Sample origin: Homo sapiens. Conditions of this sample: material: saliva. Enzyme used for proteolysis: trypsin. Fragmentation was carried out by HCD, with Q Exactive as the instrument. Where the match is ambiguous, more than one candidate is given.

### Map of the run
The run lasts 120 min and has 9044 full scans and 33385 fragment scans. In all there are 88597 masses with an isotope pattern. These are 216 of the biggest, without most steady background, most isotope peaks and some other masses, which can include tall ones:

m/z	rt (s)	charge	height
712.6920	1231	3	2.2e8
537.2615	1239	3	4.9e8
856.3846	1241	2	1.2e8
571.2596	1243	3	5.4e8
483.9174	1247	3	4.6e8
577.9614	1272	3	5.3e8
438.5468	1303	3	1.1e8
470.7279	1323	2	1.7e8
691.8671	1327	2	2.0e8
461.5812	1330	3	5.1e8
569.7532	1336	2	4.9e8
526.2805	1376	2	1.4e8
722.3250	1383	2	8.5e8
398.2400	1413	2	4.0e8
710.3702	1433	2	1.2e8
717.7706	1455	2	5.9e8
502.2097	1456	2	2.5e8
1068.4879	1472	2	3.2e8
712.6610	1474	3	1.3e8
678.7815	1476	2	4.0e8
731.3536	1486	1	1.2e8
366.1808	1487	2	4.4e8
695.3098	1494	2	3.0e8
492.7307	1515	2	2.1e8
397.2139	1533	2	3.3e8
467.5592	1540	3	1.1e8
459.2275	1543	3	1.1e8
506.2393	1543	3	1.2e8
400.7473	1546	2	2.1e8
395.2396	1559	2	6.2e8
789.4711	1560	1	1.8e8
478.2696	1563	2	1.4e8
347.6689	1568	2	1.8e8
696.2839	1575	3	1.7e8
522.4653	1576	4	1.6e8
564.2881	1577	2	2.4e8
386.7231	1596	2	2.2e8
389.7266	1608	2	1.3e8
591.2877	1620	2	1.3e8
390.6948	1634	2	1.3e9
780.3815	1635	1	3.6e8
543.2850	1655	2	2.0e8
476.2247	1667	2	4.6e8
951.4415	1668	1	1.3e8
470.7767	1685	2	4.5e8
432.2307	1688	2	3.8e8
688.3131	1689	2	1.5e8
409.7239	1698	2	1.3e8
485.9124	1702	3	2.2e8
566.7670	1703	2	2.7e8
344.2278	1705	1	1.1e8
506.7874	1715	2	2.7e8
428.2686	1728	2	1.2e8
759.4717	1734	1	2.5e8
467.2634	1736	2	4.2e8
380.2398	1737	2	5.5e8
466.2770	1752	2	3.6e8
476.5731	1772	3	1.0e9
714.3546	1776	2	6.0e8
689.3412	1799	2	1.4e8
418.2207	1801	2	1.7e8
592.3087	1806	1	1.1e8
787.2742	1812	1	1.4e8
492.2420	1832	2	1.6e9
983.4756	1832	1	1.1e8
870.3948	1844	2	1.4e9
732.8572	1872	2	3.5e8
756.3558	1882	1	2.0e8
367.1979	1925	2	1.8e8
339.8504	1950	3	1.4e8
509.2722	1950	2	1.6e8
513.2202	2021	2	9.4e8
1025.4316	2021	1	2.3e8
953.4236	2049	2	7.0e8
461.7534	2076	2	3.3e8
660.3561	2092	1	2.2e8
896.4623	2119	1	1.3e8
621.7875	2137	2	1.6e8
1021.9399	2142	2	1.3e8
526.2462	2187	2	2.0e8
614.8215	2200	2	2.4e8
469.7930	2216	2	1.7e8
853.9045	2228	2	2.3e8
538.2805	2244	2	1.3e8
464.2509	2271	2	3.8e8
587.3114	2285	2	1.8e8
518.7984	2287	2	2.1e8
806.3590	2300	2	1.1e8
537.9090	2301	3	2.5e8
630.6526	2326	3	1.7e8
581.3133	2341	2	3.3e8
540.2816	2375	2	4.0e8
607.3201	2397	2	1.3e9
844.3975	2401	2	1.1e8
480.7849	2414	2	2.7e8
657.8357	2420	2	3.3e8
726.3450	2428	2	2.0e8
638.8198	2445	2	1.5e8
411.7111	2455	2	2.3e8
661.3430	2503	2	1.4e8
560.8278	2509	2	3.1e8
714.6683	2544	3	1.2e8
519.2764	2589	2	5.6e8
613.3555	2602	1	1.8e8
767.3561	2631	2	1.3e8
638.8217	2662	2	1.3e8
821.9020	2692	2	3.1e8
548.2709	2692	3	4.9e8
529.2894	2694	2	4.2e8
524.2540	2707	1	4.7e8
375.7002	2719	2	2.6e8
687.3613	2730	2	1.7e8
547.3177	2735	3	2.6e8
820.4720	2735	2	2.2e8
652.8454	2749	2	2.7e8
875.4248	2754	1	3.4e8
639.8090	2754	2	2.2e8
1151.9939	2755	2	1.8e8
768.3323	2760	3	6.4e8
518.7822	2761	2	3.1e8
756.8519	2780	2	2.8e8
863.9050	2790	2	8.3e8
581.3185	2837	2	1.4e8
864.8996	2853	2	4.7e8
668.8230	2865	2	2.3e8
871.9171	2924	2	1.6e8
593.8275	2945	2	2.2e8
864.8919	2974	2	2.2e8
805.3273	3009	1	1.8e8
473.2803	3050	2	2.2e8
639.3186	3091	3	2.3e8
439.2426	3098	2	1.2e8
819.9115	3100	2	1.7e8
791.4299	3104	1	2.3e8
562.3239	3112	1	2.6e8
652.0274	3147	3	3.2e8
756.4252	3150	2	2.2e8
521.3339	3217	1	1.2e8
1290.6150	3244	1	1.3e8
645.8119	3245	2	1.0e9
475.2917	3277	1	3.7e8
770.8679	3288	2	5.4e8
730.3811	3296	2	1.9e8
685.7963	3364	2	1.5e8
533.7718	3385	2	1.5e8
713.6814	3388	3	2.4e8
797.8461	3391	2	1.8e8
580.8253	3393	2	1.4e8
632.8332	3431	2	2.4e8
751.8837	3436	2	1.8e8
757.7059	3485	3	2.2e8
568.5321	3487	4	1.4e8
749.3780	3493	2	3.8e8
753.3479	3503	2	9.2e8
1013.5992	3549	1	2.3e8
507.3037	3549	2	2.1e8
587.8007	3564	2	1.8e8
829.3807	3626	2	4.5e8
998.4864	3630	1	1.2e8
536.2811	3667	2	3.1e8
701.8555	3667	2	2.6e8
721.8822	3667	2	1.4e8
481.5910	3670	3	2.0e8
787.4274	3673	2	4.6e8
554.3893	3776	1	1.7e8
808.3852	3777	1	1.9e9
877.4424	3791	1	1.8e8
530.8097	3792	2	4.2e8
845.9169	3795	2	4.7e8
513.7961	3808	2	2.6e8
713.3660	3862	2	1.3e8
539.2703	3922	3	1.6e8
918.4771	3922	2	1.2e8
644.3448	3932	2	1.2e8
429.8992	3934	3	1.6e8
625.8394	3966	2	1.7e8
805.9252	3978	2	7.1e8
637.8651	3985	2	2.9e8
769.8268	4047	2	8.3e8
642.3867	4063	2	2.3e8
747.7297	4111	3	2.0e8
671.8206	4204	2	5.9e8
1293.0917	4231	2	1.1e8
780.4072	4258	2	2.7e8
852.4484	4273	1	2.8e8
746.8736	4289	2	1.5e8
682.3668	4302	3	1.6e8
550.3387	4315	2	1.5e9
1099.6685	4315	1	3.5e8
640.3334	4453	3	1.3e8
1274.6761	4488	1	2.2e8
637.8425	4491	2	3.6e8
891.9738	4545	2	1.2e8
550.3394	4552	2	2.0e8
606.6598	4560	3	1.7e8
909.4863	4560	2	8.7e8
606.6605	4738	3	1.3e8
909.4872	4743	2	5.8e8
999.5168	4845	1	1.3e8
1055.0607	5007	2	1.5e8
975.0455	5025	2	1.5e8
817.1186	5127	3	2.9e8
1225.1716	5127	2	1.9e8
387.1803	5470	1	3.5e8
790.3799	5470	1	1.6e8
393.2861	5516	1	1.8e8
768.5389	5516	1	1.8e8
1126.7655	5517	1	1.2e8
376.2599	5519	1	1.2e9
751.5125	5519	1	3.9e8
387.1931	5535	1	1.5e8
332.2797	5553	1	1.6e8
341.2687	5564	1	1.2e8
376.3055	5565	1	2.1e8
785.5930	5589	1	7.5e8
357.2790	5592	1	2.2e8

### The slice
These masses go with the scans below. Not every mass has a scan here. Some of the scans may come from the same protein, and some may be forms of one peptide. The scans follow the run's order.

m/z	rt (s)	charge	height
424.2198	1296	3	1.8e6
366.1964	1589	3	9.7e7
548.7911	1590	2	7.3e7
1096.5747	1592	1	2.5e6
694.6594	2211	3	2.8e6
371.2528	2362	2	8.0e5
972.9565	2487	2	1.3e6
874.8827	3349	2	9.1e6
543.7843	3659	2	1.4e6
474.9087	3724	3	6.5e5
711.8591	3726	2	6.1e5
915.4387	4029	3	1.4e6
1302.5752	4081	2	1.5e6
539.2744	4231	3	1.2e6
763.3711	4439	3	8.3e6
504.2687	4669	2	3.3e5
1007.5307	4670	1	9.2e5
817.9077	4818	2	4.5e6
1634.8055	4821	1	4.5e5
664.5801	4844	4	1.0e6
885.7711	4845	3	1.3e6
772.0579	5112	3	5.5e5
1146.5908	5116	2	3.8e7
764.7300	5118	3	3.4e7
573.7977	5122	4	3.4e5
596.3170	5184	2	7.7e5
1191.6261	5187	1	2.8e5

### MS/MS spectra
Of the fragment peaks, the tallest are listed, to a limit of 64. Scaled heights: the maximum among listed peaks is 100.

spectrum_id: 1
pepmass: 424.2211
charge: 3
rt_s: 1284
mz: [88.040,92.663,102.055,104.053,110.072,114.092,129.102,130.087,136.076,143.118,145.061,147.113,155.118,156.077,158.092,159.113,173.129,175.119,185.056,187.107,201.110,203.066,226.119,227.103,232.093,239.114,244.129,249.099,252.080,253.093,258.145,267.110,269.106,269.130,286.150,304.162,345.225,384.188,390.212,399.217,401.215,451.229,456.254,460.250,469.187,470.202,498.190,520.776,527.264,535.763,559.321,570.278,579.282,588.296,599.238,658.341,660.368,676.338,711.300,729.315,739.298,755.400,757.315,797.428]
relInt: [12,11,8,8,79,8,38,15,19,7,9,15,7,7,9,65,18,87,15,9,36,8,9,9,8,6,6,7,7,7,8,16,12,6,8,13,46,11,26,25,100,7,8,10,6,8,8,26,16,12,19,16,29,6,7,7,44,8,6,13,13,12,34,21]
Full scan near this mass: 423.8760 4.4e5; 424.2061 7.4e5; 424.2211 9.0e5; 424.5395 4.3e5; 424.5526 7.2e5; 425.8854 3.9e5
Peptide matches:
1) ISGSEHTVDGIR: 90%
From: Carbonic anhydrase 6 (CA6, P23280)
Interpreted peaks:
mz,ion
175.12,y1 +R
345.23,y3 +GI
460.25,y4 +D
559.32,y5 +V
660.37,y6 +T
797.43,y7 +H
399.22,y7^2
535.76,y10^2 +GSE
579.28,y11^2 +S
258.15,b3 +ISG
158.09,y1-NH3
390.21,y7-H2O^2
570.28,y11-H2O^2
173.13,a2
232.09,SGS internal
88.04,immonium D
102.06,immonium E
110.07,immonium H

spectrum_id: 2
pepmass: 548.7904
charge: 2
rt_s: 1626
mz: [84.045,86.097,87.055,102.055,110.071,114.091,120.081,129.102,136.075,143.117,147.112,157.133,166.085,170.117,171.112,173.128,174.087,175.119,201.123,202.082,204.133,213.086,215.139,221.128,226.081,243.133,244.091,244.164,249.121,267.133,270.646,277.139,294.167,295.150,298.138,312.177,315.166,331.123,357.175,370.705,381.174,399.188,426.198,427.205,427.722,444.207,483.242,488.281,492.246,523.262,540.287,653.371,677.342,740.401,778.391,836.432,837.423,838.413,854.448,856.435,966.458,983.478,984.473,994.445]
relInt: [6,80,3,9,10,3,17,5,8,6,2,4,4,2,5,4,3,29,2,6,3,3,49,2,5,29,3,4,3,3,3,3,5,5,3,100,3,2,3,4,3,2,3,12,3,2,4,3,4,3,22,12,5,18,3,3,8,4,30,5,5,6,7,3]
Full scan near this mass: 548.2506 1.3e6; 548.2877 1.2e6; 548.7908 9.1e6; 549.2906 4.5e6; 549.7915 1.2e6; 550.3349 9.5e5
Peptide matches:
1) LENSLLDHR: 99%
From: Carbonic anhydrase 6 (CA6, P23280)
Interpreted peaks:
mz,ion
175.12,y1 +R
312.18,y2 +H
427.21,y3 +D
540.29,y4 +L
270.65,y4^2
653.37,y5 +L
740.40,y6 +S
370.71,y6^2
854.45,y7 +N
427.72,y7^2
983.48,y8 +E
492.25,y8^2
243.13,b2 +LE
357.18,b3 +N
444.21,b4 +S
294.17,y2-H2O
295.15,y2-NH3
523.26,y4-NH3
836.43,y7-H2O
837.42,y7-NH3
966.46,y8-NH3
483.24,y8-H2O^2
426.20,b4-H2O
215.14,a2
173.13,SL-CO internal
174.09,NS-CO internal
201.12,SL internal
202.08,NS internal
226.08,EN-H2O internal
244.09,EN internal
315.17,NSL internal
331.12,ENS internal
84.05,immonium E-H2O
86.10,immonium L/I
87.06,immonium N
102.06,immonium E
110.07,immonium H
984.47,y8 iso1

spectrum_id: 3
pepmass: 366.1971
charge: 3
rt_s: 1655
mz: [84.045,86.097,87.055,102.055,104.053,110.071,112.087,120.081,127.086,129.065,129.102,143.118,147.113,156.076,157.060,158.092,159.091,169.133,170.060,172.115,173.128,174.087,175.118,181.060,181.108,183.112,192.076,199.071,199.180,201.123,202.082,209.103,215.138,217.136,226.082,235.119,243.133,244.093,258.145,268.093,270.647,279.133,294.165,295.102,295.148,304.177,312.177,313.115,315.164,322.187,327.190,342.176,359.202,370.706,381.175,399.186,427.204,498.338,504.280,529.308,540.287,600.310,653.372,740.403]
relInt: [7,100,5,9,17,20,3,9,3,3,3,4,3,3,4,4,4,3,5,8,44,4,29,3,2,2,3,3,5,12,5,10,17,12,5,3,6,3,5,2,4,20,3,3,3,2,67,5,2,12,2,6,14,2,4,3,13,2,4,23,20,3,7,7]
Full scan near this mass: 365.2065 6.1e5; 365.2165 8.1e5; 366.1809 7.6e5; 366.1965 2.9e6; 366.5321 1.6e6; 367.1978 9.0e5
The same neutral mass as scan 2, in a different charge state and at about the same time. The peaks in common include scan 2's y1, y2, y3, y4, y4^2, y5, y6 and y6^2.
Peptide matches:
1) LENSLLDHR: 99%
From: Carbonic anhydrase 6 (CA6, P23280)
Interpreted peaks:
mz,ion
175.12,y1 +R
312.18,y2 +H
427.20,y3 +D
540.29,y4 +L
270.65,y4^2
653.37,y5 +L
327.19,y5^2
740.40,y6 +S
370.71,y6^2
243.13,b2 +LE
158.09,y1-NH3
294.17,y2-H2O
295.15,y2-NH3
215.14,a2
173.13,SL-CO internal
174.09,NS-CO internal
183.11,SL-H2O internal
201.12,SL internal
202.08,NS internal
226.08,EN-H2O internal
244.09,EN internal
315.16,NSL internal
84.05,immonium E-H2O
86.10,immonium L/I
87.06,immonium N
102.06,immonium E
110.07,immonium H
112.09,immonium R-NH3

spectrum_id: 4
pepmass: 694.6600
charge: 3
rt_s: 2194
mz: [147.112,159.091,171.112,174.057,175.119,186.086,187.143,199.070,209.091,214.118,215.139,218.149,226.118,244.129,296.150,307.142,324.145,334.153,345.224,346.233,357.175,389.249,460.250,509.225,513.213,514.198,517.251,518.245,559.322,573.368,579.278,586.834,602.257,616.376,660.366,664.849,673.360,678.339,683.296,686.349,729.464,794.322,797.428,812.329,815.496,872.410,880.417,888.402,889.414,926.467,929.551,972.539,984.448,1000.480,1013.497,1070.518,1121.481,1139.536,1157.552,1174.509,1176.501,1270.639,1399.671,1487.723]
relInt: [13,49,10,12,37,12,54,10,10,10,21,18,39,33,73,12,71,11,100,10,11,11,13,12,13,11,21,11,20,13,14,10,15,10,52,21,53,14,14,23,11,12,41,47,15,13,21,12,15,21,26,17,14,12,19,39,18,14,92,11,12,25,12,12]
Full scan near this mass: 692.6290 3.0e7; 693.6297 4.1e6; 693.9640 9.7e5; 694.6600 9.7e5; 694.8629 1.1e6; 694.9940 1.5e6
Against scan 1, the neutral mass is about 811.32 Da heavier. The peaks in common include that scan's y1, y3, y4, y5, y6, y7 and y11^2.
Peptide matches:
1) HWGGASSEISGSEHTVDGIR: 99%
From: Carbonic anhydrase 6 (CA6, P23280)
Interpreted peaks:
mz,ion
175.12,y1 +R
345.22,y3 +GI
460.25,y4 +D
559.32,y5 +V
660.37,y6 +T
797.43,y7 +H
926.47,y8 +E
1013.50,y9 +S
1070.52,y10 +G
1157.55,y11 +S
579.28,y11^2
1270.64,y12 +I
1399.67,y13 +E
324.15,b2 +HW
509.23,b5 +GGA
683.30,b7 +SS
812.33,b8 +E
1139.54,y11-H2O
794.32,b8-H2O
296.15,a2
171.11,GI internal
186.09,GGA internal
159.09,immonium W

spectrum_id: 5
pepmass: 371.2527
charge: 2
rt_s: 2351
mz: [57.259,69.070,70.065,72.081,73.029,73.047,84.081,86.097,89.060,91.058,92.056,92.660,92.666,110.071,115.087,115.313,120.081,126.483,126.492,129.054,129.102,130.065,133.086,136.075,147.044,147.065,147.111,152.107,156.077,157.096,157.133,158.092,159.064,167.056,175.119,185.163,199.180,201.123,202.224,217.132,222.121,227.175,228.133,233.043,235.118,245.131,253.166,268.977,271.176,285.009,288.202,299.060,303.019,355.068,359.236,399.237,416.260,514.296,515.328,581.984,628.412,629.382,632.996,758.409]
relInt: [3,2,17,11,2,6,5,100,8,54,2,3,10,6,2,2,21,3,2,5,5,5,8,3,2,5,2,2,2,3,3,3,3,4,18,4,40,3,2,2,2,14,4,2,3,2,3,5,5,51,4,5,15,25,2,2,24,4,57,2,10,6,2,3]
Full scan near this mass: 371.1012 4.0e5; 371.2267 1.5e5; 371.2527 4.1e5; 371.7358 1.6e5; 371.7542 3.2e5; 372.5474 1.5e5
Peptide matches:
1) LLVGALR: 99%
From: Monocyte differentiation antigen CD14 (CD14, P08571)
Interpreted peaks:
mz,ion
175.12,y1 +R
288.20,y2 +L
359.24,y3 +A
416.26,y4 +G
515.33,y5 +V
628.41,y6 +L
227.18,b2 +LL
158.09,y1-NH3
271.18,y2-NH3
399.24,y4-NH3
199.18,a2
129.10,VG-CO internal
157.10,VG internal
228.13,VGA internal
72.08,immonium V
86.10,immonium L/I

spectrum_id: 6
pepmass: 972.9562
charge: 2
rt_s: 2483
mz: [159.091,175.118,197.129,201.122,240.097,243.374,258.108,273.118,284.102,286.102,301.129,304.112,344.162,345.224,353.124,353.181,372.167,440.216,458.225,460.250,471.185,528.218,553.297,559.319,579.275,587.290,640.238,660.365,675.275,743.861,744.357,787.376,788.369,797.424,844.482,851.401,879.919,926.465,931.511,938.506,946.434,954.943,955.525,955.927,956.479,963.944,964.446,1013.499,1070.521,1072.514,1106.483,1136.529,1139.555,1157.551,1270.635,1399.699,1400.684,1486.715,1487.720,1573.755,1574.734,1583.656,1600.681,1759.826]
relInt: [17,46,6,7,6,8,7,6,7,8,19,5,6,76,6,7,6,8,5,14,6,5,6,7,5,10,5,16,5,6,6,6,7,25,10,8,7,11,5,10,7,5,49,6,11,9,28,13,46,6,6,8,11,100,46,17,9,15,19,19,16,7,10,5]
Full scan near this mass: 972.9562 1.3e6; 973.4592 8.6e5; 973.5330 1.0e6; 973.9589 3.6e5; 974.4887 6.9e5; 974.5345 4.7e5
Against scan 4, the neutral mass is about 137.06 Da lighter. The peaks in common include scan 4's y6, y7, y8, y9, y10, y11, y11^2 and y12. Shifted by that mass: that scan's b5 to 372.17 (b4 here), b8 to 675.28 (b7 here).
Peptide matches:
1) WGGASSEISGSEHTVDGIR: 99%
From: Carbonic anhydrase 6 (CA6, P23280)
Interpreted peaks:
mz,ion
175.12,y1 +R
345.22,y3 +GI
460.25,y4 +D
559.32,y5 +V
660.37,y6 +T
797.42,y7 +H
926.47,y8 +E
1013.50,y9 +S
1070.52,y10 +G
1157.55,y11 +S
579.28,y11^2
1270.64,y12 +I
1486.72,y14 +SE
743.86,y14^2
1573.76,y15 +S
787.38,y15^2
851.40,y17^2 +GA
879.92,y18^2 +G
301.13,b3 +WGG
372.17,b4 +A
675.28,b7 +SSE
1600.68,b16
1139.56,y11-H2O
528.22,b6-H2O
963.94,precursor-H2O^2
964.45,precursor-NH3^2
201.12,IS internal
273.12,GGAS internal
286.10,SSE-H2O internal
304.11,SSE internal
159.09,immonium W
744.36,y14^2 iso1
1487.72,y14 iso1

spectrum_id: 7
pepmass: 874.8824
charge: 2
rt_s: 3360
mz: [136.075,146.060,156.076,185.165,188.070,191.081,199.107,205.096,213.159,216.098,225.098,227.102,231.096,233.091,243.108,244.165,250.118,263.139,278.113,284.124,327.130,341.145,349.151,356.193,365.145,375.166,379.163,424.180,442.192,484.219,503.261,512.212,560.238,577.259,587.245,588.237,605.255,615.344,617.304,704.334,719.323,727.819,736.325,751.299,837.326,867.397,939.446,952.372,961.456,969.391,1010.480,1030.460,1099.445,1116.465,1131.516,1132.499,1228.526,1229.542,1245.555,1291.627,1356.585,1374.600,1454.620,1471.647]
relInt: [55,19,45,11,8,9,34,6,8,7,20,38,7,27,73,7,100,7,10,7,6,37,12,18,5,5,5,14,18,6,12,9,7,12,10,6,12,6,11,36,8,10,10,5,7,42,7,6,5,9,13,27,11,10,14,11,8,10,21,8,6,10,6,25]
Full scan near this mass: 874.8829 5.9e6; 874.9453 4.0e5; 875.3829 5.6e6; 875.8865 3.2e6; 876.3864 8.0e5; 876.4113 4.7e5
Peptide matches:
1) NYPENTYYSNFISH: 99%
From: Carbonic anhydrase 6 (CA6, P23280)
Interpreted peaks:
mz,ion
156.08,y1 +H
243.11,y2 +S
356.19,y3 +I
503.26,y4 +F
617.30,y5 +N
704.33,y6 +S
867.40,y7 +Y
1030.46,y8 +Y
1131.52,y9 +T
1245.56,y10 +N
1374.60,y11 +E
1471.65,y12 +P
736.33,y12^2
278.11,b2 +NY
375.17,b3 +P
225.10,y2-H2O
1228.53,y10-NH3
1356.59,y11-H2O
1454.62,y12-NH3
727.82,y12-NH3^2
250.12,a2
199.11,PE-CO internal
216.10,NT internal
227.10,PE internal
341.15,PEN internal
349.15,SNF internal
365.15,YSN internal
379.16,NTY internal
442.19,PENT internal
512.21,YSNF internal
605.26,PENTY internal
136.08,immonium Y

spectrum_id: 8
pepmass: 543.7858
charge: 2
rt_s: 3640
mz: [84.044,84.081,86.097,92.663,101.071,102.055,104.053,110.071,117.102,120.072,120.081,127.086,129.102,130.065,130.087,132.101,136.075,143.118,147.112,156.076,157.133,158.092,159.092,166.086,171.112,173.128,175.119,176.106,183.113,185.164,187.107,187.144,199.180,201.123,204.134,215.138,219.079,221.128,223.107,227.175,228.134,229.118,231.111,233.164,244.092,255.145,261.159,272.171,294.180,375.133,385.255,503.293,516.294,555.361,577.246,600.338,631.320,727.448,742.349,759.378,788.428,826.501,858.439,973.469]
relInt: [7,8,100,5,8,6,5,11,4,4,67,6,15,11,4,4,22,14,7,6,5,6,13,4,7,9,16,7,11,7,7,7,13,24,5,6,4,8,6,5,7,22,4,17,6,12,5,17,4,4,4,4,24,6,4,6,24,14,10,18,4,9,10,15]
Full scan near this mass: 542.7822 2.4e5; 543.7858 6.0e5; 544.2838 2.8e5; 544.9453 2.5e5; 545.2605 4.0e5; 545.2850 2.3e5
Peptide matches:
1) LDVQDMLPR: 99%
From: Carbonic anhydrase 6 (CA6, P23280)
Interpreted peaks:
mz,ion
175.12,y1 +R
272.17,y2 +P
385.26,y3 +L
516.29,y4 +M
631.32,y5 +D
759.38,y6 +Q
858.44,y7 +V
973.47,y8 +D
229.12,b2 +LD
158.09,y1-NH3
255.15,y2-NH3
742.35,y6-NH3
201.12,a2
228.13,VQ internal
244.09,QD internal
375.13,QDM internal
84.04,immonium Q-NH3
86.10,immonium L/I
101.07,immonium Q
104.05,immonium M

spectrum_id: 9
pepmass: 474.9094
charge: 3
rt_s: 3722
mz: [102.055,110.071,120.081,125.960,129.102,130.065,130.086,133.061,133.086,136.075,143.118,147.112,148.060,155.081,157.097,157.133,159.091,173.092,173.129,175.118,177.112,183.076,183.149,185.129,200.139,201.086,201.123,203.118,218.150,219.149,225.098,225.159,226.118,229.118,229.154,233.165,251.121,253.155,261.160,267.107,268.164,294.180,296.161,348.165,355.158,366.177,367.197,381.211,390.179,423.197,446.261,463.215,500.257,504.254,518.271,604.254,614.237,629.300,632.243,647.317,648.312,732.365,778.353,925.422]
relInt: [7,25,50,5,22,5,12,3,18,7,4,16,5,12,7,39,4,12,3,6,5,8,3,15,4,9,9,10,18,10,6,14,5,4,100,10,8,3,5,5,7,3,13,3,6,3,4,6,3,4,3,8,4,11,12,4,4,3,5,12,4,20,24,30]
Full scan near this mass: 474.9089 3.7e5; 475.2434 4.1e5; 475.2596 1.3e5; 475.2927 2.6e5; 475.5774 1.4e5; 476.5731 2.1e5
Peptide matches:
1) EAIAIFMEHSFK: 99%
From: Guanylate-binding protein 6 (GBP6, Q6ZN66)
Interpreted peaks:
mz,ion
147.11,y1 +K
294.18,y2 +F
381.21,y3 +S
518.27,y4 +H
647.32,y5 +E
778.35,y6 +M
925.42,y7 +F
463.22,y7^2
201.09,b2 +EA
129.10,y1-H2O
130.09,y1-NH3
500.26,y4-H2O
629.30,y5-H2O
183.08,b2-H2O
296.16,b3-H2O
367.20,b4-H2O
102.06,a1
173.09,a2
110.07,immonium H
120.08,immonium F

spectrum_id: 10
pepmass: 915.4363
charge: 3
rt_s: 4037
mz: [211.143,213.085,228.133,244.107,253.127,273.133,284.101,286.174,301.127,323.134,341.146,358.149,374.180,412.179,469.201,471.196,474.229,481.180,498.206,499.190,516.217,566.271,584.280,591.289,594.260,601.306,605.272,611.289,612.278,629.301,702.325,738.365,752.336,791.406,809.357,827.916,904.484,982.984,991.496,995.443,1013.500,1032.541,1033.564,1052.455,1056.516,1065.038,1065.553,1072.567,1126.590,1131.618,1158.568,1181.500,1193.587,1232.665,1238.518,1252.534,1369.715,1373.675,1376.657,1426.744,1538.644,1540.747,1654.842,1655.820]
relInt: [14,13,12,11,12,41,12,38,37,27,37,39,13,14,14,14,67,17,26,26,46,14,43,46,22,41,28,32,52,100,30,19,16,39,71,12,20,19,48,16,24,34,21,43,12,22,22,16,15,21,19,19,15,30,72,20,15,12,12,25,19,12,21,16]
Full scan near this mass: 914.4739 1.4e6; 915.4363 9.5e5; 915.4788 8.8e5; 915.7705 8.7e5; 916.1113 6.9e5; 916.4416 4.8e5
Peptide matches:
1) ETQAGEFPMVNNGHTVQISLPSTMR: 90%
From: Carbonic anhydrase 6 (CA6, P23280)
Interpreted peaks:
mz,ion
591.29,y5
791.41,y7 +SL
904.48,y8 +I
1032.54,y9 +Q
1131.62,y10 +V
1232.67,y11 +T
1369.72,y12 +H
1426.74,y13 +G
1654.84,y15 +NN
827.92,y15^2
991.50,y18^2 +PMV
1065.04,y19^2 +F
1193.59,y22^2 +AGE
982.98,y18-NH3^2
1056.52,y19-NH3^2
213.09,b2-H2O
341.15,b3-H2O
412.18,b4-H2O
469.20,b5-H2O

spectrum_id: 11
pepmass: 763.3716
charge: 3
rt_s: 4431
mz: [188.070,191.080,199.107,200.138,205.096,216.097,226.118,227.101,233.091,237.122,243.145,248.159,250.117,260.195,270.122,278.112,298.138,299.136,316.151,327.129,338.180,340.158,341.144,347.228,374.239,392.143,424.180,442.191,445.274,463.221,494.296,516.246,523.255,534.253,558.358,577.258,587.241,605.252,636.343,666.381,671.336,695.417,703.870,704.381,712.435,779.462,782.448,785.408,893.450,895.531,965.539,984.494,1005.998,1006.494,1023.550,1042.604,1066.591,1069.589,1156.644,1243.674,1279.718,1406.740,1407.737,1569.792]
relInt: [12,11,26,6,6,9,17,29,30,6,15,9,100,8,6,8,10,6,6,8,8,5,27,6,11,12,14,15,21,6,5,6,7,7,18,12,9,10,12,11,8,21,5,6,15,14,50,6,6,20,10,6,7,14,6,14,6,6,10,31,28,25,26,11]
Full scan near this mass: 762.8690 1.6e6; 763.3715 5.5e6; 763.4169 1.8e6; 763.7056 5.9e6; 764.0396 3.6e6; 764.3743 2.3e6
Relative to scan 7, this peptide measures about 539.34 Da heavier. Shared peaks include scan 7's b2. Shifted by that mass: that scan's y1 to 695.42 (y6 here), y2 to 782.45 (y7 here), y3 to 895.53 (y8 here), y4 to 1042.60 (y9 here), y5 to 1156.64 (y10 here).
Peptide matches:
1) NYPENTYYSNFISHLANIK: 99%
From: Carbonic anhydrase 6 (CA6, P23280)
Interpreted peaks:
mz,ion
260.20,y2 +IK
374.24,y3 +N
445.27,y4 +A
558.36,y5 +L
695.42,y6 +H
782.45,y7 +S
895.53,y8 +I
1042.60,y9 +F
1156.64,y10 +N
1243.67,y11 +S
1406.74,y12 +Y
703.87,y12^2
1569.79,y13 +Y
785.41,y13^2
1006.00,y17^2
278.11,b2 +NY
250.12,a2
199.11,PE-CO internal
216.10,NT internal
227.10,PE internal
338.18,ISH internal
341.14,PEN internal
442.19,PENT internal
605.25,PENTY internal
1006.49,y17^2 iso1
1407.74,y12 iso1

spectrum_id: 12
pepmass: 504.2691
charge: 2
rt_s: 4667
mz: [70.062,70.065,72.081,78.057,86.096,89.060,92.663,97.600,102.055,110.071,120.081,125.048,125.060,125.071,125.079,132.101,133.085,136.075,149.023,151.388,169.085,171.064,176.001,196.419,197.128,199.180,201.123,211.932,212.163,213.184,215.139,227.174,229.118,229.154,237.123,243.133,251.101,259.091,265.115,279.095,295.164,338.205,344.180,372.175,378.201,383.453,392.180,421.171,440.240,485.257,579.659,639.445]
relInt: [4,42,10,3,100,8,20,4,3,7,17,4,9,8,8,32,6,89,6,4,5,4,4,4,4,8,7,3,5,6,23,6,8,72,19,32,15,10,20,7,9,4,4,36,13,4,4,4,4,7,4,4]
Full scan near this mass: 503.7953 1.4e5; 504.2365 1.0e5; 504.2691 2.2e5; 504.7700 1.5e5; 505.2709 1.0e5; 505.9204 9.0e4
Peptide matches:
1) IEEILDYL: 95%
From: Carbonic anhydrase 6 (CA6, P23280)
Interpreted peaks:
mz,ion
132.10,y1 +L
295.16,y2 +Y
243.13,b2 +IE
372.18,b3 +E
485.26,b4 +I
392.18,y3-H2O
215.14,a2
344.18,a3
199.18,IL-CO internal
201.12,LD-CO internal
227.17,IL internal
229.12,LD internal
251.10,DY-CO internal
259.09,EE internal
279.10,DY internal
86.10,immonium L/I
102.06,immonium E
136.08,immonium Y

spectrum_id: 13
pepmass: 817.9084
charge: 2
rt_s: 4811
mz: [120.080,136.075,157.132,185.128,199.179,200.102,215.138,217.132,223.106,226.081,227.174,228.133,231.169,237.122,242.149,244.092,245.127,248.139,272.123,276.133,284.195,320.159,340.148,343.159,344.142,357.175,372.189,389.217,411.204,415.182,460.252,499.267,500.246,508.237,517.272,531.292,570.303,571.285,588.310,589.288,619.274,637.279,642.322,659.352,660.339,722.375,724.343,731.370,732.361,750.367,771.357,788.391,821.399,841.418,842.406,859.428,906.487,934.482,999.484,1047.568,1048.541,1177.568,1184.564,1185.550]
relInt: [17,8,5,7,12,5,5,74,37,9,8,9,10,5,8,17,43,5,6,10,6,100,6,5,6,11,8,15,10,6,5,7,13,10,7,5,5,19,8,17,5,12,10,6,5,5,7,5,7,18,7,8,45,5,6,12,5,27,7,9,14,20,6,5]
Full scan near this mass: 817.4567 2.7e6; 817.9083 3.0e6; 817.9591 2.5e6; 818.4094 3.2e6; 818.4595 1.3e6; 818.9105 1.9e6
Peptide matches:
1) QFLQAAEAIDDIPFG: 99%
From: Protein disulfide-isomerase (P4HB, P07237)
Interpreted peaks:
mz,ion
223.11,y2 +FG
320.16,y3 +P
276.13,b2 +QF
389.22,b3 +L
517.27,b4 +Q
588.31,b5 +A
659.35,b6 +A
788.39,b7 +E
859.43,b8 +A
372.19,b3-NH3
499.27,b4-H2O
500.25,b4-NH3
570.30,b5-H2O
571.29,b5-NH3
642.32,b6-NH3
771.36,b7-NH3
841.42,b8-H2O
842.41,b8-NH3
1184.56,b11-H2O
248.14,a2
272.12,AAE internal
343.16,AAEA internal
344.14,IDD internal
415.18,AIDD internal
460.25,FLQA internal
120.08,immonium F

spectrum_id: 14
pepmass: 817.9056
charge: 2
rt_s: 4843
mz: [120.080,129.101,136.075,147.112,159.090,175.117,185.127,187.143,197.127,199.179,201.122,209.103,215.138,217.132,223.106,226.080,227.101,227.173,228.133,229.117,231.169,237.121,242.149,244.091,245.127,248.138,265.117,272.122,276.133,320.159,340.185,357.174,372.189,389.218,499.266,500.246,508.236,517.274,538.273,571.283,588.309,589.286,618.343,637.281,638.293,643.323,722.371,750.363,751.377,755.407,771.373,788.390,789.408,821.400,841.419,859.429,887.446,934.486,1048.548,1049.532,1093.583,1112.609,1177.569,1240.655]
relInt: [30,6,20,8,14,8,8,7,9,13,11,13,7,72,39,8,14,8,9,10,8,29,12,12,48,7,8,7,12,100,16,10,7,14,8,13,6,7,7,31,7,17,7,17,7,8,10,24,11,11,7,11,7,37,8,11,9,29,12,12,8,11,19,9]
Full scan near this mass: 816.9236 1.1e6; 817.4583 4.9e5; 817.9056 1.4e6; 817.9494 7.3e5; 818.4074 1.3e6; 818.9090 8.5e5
Same precursor as scan 13. The peaks in common include that scan's b2, b3, b4, b5, b7, b8, y2 and y3.
Peptide matches:
1) QFLQAAEAIDDIPFG: 99%
From: Protein disulfide-isomerase (P4HB, P07237)
Interpreted peaks:
mz,ion
223.11,y2 +FG
320.16,y3 +P
276.13,b2 +QF
389.22,b3 +L
517.27,b4 +Q
588.31,b5 +A
788.39,b7 +AE
859.43,b8 +A
372.19,b3-NH3
499.27,b4-H2O
500.25,b4-NH3
571.28,b5-NH3
841.42,b8-H2O
248.14,a2
272.12,AAE internal
120.08,immonium F

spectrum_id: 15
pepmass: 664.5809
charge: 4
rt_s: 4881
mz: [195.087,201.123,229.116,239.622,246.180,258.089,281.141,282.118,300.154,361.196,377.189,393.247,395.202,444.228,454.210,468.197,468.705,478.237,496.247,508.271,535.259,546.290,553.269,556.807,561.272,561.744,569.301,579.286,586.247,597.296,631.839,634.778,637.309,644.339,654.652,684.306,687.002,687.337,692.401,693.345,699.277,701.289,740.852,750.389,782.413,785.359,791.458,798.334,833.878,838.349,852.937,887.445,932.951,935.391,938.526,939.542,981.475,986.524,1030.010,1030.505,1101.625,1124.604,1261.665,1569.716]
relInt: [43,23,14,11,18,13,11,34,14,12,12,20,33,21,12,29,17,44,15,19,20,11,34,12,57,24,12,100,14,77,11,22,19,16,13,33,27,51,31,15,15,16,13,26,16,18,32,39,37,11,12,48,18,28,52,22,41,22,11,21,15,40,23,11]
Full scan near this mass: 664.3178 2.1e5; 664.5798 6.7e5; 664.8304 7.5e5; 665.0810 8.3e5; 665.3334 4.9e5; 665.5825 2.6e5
Peptide matches:
1) HGSLTTPPC(+57.02)TENVHWFVLADFVK: 99%
From: Carbonic anhydrase 6 (CA6, P23280)
Interpreted peaks:
mz,ion
246.18,y2 +VK
393.25,y3 +F
508.27,y4 +D
692.40,y6 +LA
791.46,y7 +V
938.53,y8 +F
1124.60,y9 +W
1261.67,y10 +H
852.94,y14^2
932.95,y15^2 +C(+57.02)
981.48,y16^2 +P
654.65,y16^3
1030.01,y17^2 +P
687.00,y17^3
195.09,b2 +HG
282.12,b3 +S
395.20,b4 +L
496.25,b5 +T
597.30,b6 +T
377.19,b4-H2O
478.24,b5-H2O
239.62,b5-H2O^2
579.29,b6-H2O
569.30,a6
201.12,SL internal
258.09,PC(+57.02) internal
300.15,TTP internal
701.29,PC(+57.02)TENV internal
687.34,y17^3 iso1
1030.51,y17^2 iso1

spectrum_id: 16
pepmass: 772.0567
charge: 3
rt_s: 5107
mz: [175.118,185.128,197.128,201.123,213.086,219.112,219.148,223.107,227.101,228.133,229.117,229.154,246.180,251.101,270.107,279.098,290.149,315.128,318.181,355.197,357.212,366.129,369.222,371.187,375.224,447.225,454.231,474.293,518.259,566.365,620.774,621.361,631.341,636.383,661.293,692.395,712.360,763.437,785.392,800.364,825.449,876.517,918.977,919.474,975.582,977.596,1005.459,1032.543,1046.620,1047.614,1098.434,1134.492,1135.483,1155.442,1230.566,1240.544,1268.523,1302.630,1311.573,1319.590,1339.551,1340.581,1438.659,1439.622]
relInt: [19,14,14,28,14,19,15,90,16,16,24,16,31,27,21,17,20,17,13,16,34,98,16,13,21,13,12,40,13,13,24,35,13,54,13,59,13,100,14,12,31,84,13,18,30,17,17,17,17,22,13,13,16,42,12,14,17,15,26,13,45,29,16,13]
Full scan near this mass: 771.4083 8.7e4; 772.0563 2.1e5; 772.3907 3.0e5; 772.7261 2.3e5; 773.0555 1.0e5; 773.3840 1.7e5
Peptide matches:
1) SYDIAQDAPDGLAVLAAFVEVK with a sodium ion in place of a proton (+21.982 Da) (unlocalised): 90%
From: Carbonic anhydrase 6 (CA6, P23280)
Interpreted peaks:
mz,ion
246.18,y2 +VK
375.22,y3 +E
474.29,y4 +V
621.36,y5 +F
692.40,y6 +A
763.44,y7 +A
876.52,y8 +L
975.58,y9 +V
1046.62,y10 +A
1032.54,y20^2
251.10,b2 +SY
366.13,b3 +D
1098.43,b10
1155.44,b11 +G
1268.52,b12 +L
1438.66,b14 +AV
229.15,y2-NH3
357.21,y3-H2O
661.29,b6-NH3
223.11,a2
1240.54,a12
185.13,IA internal
201.12,DI-CO internal
219.11,AF internal
229.12,DI internal
279.10,YD internal
290.15,AAF internal
315.13,AQD internal
318.18,AFV internal
447.23,AFVE internal

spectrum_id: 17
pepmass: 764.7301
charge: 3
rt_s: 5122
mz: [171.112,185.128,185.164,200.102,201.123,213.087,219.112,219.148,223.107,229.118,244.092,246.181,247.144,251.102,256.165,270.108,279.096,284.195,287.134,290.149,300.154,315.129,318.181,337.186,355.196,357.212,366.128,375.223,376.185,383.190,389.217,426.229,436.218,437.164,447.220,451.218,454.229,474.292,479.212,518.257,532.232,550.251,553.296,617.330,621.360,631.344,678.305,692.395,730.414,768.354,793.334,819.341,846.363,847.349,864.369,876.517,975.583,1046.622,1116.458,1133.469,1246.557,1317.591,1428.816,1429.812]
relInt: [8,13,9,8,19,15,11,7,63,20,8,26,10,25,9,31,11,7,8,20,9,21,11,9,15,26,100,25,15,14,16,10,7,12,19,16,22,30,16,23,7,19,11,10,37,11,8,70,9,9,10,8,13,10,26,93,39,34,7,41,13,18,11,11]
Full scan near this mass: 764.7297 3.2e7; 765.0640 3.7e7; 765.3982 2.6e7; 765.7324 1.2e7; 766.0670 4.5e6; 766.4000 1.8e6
Compared with scan 16, this peptide measures about 21.98 Da lighter. The peaks in common include scan 16's y2, y3, y4, y5, y6, y8, y9 and y10. Moved by the same mass: that scan's b11 to 1133.47, b12 to 1246.56.
Peptide matches:
1) SYDIAQDAPDGLAVLAAFVEVK: 99%
From: Carbonic anhydrase 6 (CA6, P23280)
Interpreted peaks:
mz,ion
246.18,y2 +VK
375.22,y3 +E
474.29,y4 +V
621.36,y5 +F
692.40,y6 +A
876.52,y8 +LA
975.58,y9 +V
1046.62,y10 +A
1428.82,y14
251.10,b2 +SY
366.13,b3 +D
479.21,b4 +I
550.25,b5 +A
678.31,b6 +Q
793.33,b7 +D
864.37,b8 +A
1133.47,b11 +PDG
1246.56,b12 +L
1317.59,b13 +A
357.21,y3-H2O
846.36,b8-H2O
847.35,b8-NH3
223.11,a2
451.22,a4
171.11,GL internal
185.13,IA internal
200.10,AQ internal
201.12,DI-CO internal
213.09,PD internal
219.11,AF internal
219.15,FV-CO internal
229.12,DI internal
244.09,QD internal
247.14,FV internal
256.17,LAA internal
270.11,PDG internal
279.10,YD internal
284.20,LAV internal
290.15,AAF internal
300.15,DIA internal
315.13,AQD internal
318.18,AFV internal
376.19,FVE internal
383.19,PDGL internal
389.22,AAFV internal
447.22,AFVE internal
454.23,PDGLA internal
553.30,PDGLAV internal
1429.81,y14 iso1

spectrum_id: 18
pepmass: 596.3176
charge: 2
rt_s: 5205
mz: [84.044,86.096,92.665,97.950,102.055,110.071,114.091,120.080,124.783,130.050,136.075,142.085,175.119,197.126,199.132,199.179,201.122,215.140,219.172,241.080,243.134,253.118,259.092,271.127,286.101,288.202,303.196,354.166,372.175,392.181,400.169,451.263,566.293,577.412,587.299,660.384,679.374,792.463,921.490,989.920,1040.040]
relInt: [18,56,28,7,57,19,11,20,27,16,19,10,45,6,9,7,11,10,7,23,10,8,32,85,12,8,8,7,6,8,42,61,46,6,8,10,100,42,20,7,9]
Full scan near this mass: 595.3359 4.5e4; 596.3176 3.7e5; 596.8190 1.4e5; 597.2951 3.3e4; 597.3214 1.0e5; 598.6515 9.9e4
Peptide matches:
1) (+27.99)-IEEILDYLR: 90%
From: Carbonic anhydrase 6 (CA6, P23280)
Interpreted peaks:
mz,ion
175.12,y1 +R
288.20,y2 +L
451.26,y3 +Y
566.29,y4 +D
679.37,y5 +L
792.46,y6 +I
921.49,y7 +E
142.09,b1 +(+27.99)-I
271.13,b2 +E
400.17,b3 +E
253.12,b2-H2O
114.09,a1
243.13,a2
372.18,a3
241.08,EE-H2O internal
259.09,EE internal
392.18,LDY internal
84.04,immonium E-H2O
86.10,immonium L/I
102.06,immonium E
136.08,immonium Y

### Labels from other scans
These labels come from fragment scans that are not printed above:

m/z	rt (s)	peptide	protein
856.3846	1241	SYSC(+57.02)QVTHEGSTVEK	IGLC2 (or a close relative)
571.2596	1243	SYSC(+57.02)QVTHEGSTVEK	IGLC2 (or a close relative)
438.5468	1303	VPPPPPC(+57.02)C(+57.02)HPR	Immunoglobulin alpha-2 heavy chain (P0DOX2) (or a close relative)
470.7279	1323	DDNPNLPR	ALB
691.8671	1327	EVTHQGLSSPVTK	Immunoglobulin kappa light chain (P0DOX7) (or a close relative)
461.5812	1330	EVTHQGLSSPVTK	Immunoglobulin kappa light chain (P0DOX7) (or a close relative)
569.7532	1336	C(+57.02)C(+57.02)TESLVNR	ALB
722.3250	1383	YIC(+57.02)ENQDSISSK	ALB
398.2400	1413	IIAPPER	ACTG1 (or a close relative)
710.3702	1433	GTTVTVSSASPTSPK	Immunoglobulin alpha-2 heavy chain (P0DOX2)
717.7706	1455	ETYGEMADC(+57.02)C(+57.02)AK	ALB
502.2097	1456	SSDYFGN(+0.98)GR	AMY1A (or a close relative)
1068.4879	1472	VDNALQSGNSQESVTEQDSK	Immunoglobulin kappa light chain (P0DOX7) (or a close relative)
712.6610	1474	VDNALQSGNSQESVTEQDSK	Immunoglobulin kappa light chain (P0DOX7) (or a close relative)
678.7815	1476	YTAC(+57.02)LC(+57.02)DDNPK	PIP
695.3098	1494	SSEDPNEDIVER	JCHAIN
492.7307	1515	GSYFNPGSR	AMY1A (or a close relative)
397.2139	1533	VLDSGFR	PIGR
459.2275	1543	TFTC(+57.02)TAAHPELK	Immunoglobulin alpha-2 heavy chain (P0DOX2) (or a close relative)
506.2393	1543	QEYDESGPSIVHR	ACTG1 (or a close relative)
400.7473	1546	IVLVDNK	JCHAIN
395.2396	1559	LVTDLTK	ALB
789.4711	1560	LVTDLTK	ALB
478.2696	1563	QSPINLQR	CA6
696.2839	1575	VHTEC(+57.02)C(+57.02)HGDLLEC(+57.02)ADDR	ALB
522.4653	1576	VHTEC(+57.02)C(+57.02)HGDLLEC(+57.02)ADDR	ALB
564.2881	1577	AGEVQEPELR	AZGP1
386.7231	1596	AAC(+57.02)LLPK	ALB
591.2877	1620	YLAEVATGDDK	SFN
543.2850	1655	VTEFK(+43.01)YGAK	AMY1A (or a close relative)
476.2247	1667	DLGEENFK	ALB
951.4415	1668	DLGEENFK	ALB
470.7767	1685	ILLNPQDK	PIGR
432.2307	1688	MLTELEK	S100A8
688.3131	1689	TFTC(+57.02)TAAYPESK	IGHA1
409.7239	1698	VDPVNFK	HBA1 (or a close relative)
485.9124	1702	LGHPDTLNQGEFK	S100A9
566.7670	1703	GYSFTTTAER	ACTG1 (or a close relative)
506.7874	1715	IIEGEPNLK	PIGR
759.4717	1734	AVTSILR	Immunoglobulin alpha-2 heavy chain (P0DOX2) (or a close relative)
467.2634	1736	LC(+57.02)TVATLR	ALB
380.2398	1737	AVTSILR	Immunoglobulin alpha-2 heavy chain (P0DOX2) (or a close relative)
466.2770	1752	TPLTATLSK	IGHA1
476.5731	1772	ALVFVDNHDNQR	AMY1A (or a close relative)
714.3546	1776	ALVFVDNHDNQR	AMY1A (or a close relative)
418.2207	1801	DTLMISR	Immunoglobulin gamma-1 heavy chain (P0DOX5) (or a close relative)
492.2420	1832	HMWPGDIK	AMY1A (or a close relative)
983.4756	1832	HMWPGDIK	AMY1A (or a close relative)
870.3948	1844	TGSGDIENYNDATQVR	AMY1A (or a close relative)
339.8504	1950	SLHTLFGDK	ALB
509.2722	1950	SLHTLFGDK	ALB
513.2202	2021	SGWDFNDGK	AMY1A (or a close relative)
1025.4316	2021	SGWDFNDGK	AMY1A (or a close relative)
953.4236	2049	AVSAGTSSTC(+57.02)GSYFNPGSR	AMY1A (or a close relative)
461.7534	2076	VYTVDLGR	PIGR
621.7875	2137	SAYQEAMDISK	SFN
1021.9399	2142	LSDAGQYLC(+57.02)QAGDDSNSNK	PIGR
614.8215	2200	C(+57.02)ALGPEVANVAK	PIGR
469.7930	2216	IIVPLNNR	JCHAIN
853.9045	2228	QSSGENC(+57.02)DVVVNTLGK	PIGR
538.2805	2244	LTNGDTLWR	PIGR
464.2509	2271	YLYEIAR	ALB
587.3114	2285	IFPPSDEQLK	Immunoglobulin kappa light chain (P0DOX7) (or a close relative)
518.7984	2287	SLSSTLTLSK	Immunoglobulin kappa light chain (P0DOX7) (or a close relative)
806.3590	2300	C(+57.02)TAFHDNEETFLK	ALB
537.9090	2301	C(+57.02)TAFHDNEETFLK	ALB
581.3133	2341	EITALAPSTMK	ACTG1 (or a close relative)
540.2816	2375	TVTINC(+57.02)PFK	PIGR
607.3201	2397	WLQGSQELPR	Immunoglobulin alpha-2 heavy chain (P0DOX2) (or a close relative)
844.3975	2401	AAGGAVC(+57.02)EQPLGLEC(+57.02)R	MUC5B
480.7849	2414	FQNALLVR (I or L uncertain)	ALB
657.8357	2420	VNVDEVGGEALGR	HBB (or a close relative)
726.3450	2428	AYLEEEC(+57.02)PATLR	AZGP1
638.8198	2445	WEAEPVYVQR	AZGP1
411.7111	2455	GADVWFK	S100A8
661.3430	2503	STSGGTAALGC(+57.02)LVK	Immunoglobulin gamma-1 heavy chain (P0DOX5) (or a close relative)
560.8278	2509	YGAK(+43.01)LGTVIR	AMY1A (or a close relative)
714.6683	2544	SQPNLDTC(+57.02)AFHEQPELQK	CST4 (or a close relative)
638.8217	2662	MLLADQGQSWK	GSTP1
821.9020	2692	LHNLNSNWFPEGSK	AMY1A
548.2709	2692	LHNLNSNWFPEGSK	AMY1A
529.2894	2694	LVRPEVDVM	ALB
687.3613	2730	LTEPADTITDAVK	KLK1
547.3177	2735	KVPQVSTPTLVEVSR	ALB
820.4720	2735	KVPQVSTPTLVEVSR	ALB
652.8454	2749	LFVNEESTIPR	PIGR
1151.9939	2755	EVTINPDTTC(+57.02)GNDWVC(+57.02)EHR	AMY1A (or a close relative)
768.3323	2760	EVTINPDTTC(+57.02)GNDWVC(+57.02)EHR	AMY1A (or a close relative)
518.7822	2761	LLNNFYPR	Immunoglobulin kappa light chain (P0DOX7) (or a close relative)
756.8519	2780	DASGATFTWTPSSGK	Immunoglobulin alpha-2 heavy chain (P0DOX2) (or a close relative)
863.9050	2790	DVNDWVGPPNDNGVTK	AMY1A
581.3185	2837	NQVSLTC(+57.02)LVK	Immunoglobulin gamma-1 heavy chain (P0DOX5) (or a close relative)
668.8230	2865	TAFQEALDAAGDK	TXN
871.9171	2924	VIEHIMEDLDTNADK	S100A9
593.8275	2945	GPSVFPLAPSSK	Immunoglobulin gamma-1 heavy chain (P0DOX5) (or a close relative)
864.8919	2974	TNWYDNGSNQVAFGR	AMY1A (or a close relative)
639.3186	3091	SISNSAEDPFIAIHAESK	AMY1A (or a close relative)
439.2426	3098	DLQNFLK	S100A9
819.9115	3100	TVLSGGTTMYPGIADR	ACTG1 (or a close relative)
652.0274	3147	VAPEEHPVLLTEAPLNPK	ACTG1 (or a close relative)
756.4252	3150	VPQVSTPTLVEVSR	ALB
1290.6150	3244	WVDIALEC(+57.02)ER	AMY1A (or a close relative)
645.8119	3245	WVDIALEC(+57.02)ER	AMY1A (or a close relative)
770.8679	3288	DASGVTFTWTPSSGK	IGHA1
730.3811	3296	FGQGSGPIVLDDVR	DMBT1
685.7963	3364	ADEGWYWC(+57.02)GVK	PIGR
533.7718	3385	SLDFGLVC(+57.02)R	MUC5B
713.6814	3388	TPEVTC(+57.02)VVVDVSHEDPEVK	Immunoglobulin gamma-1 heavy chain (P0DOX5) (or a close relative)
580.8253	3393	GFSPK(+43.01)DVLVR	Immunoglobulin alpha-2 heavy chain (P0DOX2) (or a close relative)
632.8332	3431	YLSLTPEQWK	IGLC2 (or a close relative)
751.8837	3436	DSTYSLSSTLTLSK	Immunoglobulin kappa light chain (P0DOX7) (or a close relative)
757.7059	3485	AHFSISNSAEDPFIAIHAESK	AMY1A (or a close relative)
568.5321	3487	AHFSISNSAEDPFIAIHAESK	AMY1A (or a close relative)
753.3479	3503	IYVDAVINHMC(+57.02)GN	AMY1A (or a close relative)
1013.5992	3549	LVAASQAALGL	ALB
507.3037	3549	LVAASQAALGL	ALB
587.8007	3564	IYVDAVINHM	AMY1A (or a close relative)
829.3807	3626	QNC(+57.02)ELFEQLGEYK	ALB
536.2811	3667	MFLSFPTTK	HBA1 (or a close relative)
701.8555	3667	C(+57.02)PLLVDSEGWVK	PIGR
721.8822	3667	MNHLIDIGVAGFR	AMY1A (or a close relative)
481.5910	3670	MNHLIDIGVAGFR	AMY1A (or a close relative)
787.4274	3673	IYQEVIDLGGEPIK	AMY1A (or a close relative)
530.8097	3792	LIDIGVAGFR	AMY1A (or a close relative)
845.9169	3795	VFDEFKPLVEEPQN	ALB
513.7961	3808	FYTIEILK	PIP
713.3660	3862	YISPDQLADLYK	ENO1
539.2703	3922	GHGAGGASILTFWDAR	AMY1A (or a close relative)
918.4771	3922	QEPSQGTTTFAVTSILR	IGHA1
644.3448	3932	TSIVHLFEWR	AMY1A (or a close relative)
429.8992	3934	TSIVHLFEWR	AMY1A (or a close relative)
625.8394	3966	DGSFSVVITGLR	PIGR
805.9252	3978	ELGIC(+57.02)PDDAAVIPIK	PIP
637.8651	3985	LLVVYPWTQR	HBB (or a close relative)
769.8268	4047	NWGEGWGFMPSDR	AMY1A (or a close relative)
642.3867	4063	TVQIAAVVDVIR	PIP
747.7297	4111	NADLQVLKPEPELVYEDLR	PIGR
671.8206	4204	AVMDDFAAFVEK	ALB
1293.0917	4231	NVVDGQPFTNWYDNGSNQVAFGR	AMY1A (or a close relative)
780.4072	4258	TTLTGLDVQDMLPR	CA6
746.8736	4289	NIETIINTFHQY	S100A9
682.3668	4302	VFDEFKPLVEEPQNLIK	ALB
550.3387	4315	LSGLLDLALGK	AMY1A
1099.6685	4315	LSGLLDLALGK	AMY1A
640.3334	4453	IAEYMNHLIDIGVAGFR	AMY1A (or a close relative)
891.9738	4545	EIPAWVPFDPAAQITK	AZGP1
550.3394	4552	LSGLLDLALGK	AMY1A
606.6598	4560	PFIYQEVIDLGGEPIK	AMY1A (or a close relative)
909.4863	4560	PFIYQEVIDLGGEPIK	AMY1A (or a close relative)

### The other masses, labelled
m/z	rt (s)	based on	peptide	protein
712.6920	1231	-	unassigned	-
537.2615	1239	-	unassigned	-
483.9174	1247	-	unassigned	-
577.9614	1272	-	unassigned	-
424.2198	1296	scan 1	ISGSEHTVDGIR	CA6
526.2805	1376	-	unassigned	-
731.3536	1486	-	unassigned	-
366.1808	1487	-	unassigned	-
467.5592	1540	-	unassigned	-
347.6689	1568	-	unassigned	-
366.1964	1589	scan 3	LENSLLDHR	CA6
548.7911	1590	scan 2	LENSLLDHR	CA6
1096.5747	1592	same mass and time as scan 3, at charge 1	LENSLLDHR	CA6
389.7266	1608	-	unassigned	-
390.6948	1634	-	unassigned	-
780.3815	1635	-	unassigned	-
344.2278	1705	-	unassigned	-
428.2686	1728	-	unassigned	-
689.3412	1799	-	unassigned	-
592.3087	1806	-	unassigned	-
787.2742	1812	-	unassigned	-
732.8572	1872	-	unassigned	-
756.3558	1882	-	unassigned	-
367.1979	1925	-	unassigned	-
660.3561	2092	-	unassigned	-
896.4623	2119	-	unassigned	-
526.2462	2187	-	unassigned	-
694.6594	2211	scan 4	HWGGASSEISGSEHTVDGIR	CA6
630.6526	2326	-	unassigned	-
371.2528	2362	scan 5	LLVGALR	CD14
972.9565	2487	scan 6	WGGASSEISGSEHTVDGIR	CA6
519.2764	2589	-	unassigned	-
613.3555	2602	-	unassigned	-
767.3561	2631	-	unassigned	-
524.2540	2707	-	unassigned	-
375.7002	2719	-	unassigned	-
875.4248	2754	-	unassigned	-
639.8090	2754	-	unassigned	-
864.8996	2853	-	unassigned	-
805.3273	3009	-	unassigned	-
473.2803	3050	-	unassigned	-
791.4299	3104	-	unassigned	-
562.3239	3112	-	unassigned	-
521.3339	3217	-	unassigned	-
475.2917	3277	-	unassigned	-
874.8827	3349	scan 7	NYPENTYYSNFISH	CA6
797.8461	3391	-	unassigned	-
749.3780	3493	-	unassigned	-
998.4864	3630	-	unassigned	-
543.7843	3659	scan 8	LDVQDMLPR	CA6
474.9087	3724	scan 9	EAIAIFMEHSFK	GBP6
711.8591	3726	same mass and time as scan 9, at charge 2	EAIAIFMEHSFK	GBP6
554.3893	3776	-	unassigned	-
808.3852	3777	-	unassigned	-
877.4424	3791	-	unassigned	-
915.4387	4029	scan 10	ETQAGEFPMVNNGHTVQISLPSTMR	CA6
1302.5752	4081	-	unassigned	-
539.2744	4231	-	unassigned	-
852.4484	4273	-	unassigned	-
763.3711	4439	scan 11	NYPENTYYSNFISHLANIK	CA6
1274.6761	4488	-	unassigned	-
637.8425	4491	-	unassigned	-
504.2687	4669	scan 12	IEEILDYL	CA6
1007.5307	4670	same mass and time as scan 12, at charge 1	IEEILDYL	CA6
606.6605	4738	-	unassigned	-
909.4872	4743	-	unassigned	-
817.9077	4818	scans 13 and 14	QFLQAAEAIDDIPFG	P4HB
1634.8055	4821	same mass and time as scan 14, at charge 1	QFLQAAEAIDDIPFG	P4HB
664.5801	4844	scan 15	HGSLTTPPC(+57.02)TENVHWFVLADFVK	CA6
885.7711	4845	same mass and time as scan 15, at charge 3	HGSLTTPPC(+57.02)TENVHWFVLADFVK	CA6
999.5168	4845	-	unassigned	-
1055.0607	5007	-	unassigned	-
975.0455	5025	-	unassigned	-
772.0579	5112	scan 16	SYDIAQDAPDGLAVLAAFVEVK, carrying a sodium ion in place of a proton (+21.982 Da) at an undetermined site	CA6
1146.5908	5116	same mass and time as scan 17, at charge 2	SYDIAQDAPDGLAVLAAFVEVK	CA6
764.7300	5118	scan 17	SYDIAQDAPDGLAVLAAFVEVK	CA6
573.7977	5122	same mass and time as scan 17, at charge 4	SYDIAQDAPDGLAVLAAFVEVK	CA6
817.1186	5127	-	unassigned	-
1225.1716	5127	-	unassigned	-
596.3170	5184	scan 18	(+27.99)-IEEILDYLR	CA6
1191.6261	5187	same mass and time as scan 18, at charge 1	(+27.99)-IEEILDYLR	CA6
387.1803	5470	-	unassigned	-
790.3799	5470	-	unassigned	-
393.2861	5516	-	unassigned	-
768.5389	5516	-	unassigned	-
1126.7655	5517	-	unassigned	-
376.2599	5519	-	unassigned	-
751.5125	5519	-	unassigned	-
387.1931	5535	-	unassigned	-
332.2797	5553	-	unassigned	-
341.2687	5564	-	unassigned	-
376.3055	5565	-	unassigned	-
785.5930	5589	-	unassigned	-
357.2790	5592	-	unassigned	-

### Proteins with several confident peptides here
- Scans 1, 2, 3, 4, 6, 7, 8, 10, 11, 12, 15, 16, 17 and 18: 12 peptides of Carbonic anhydrase 6 (CA6, P23280). These scans cover residues 72-96, 113-132, 148-188, 199-207, 216-238, 247-255 and 296-304 of its 308 residues.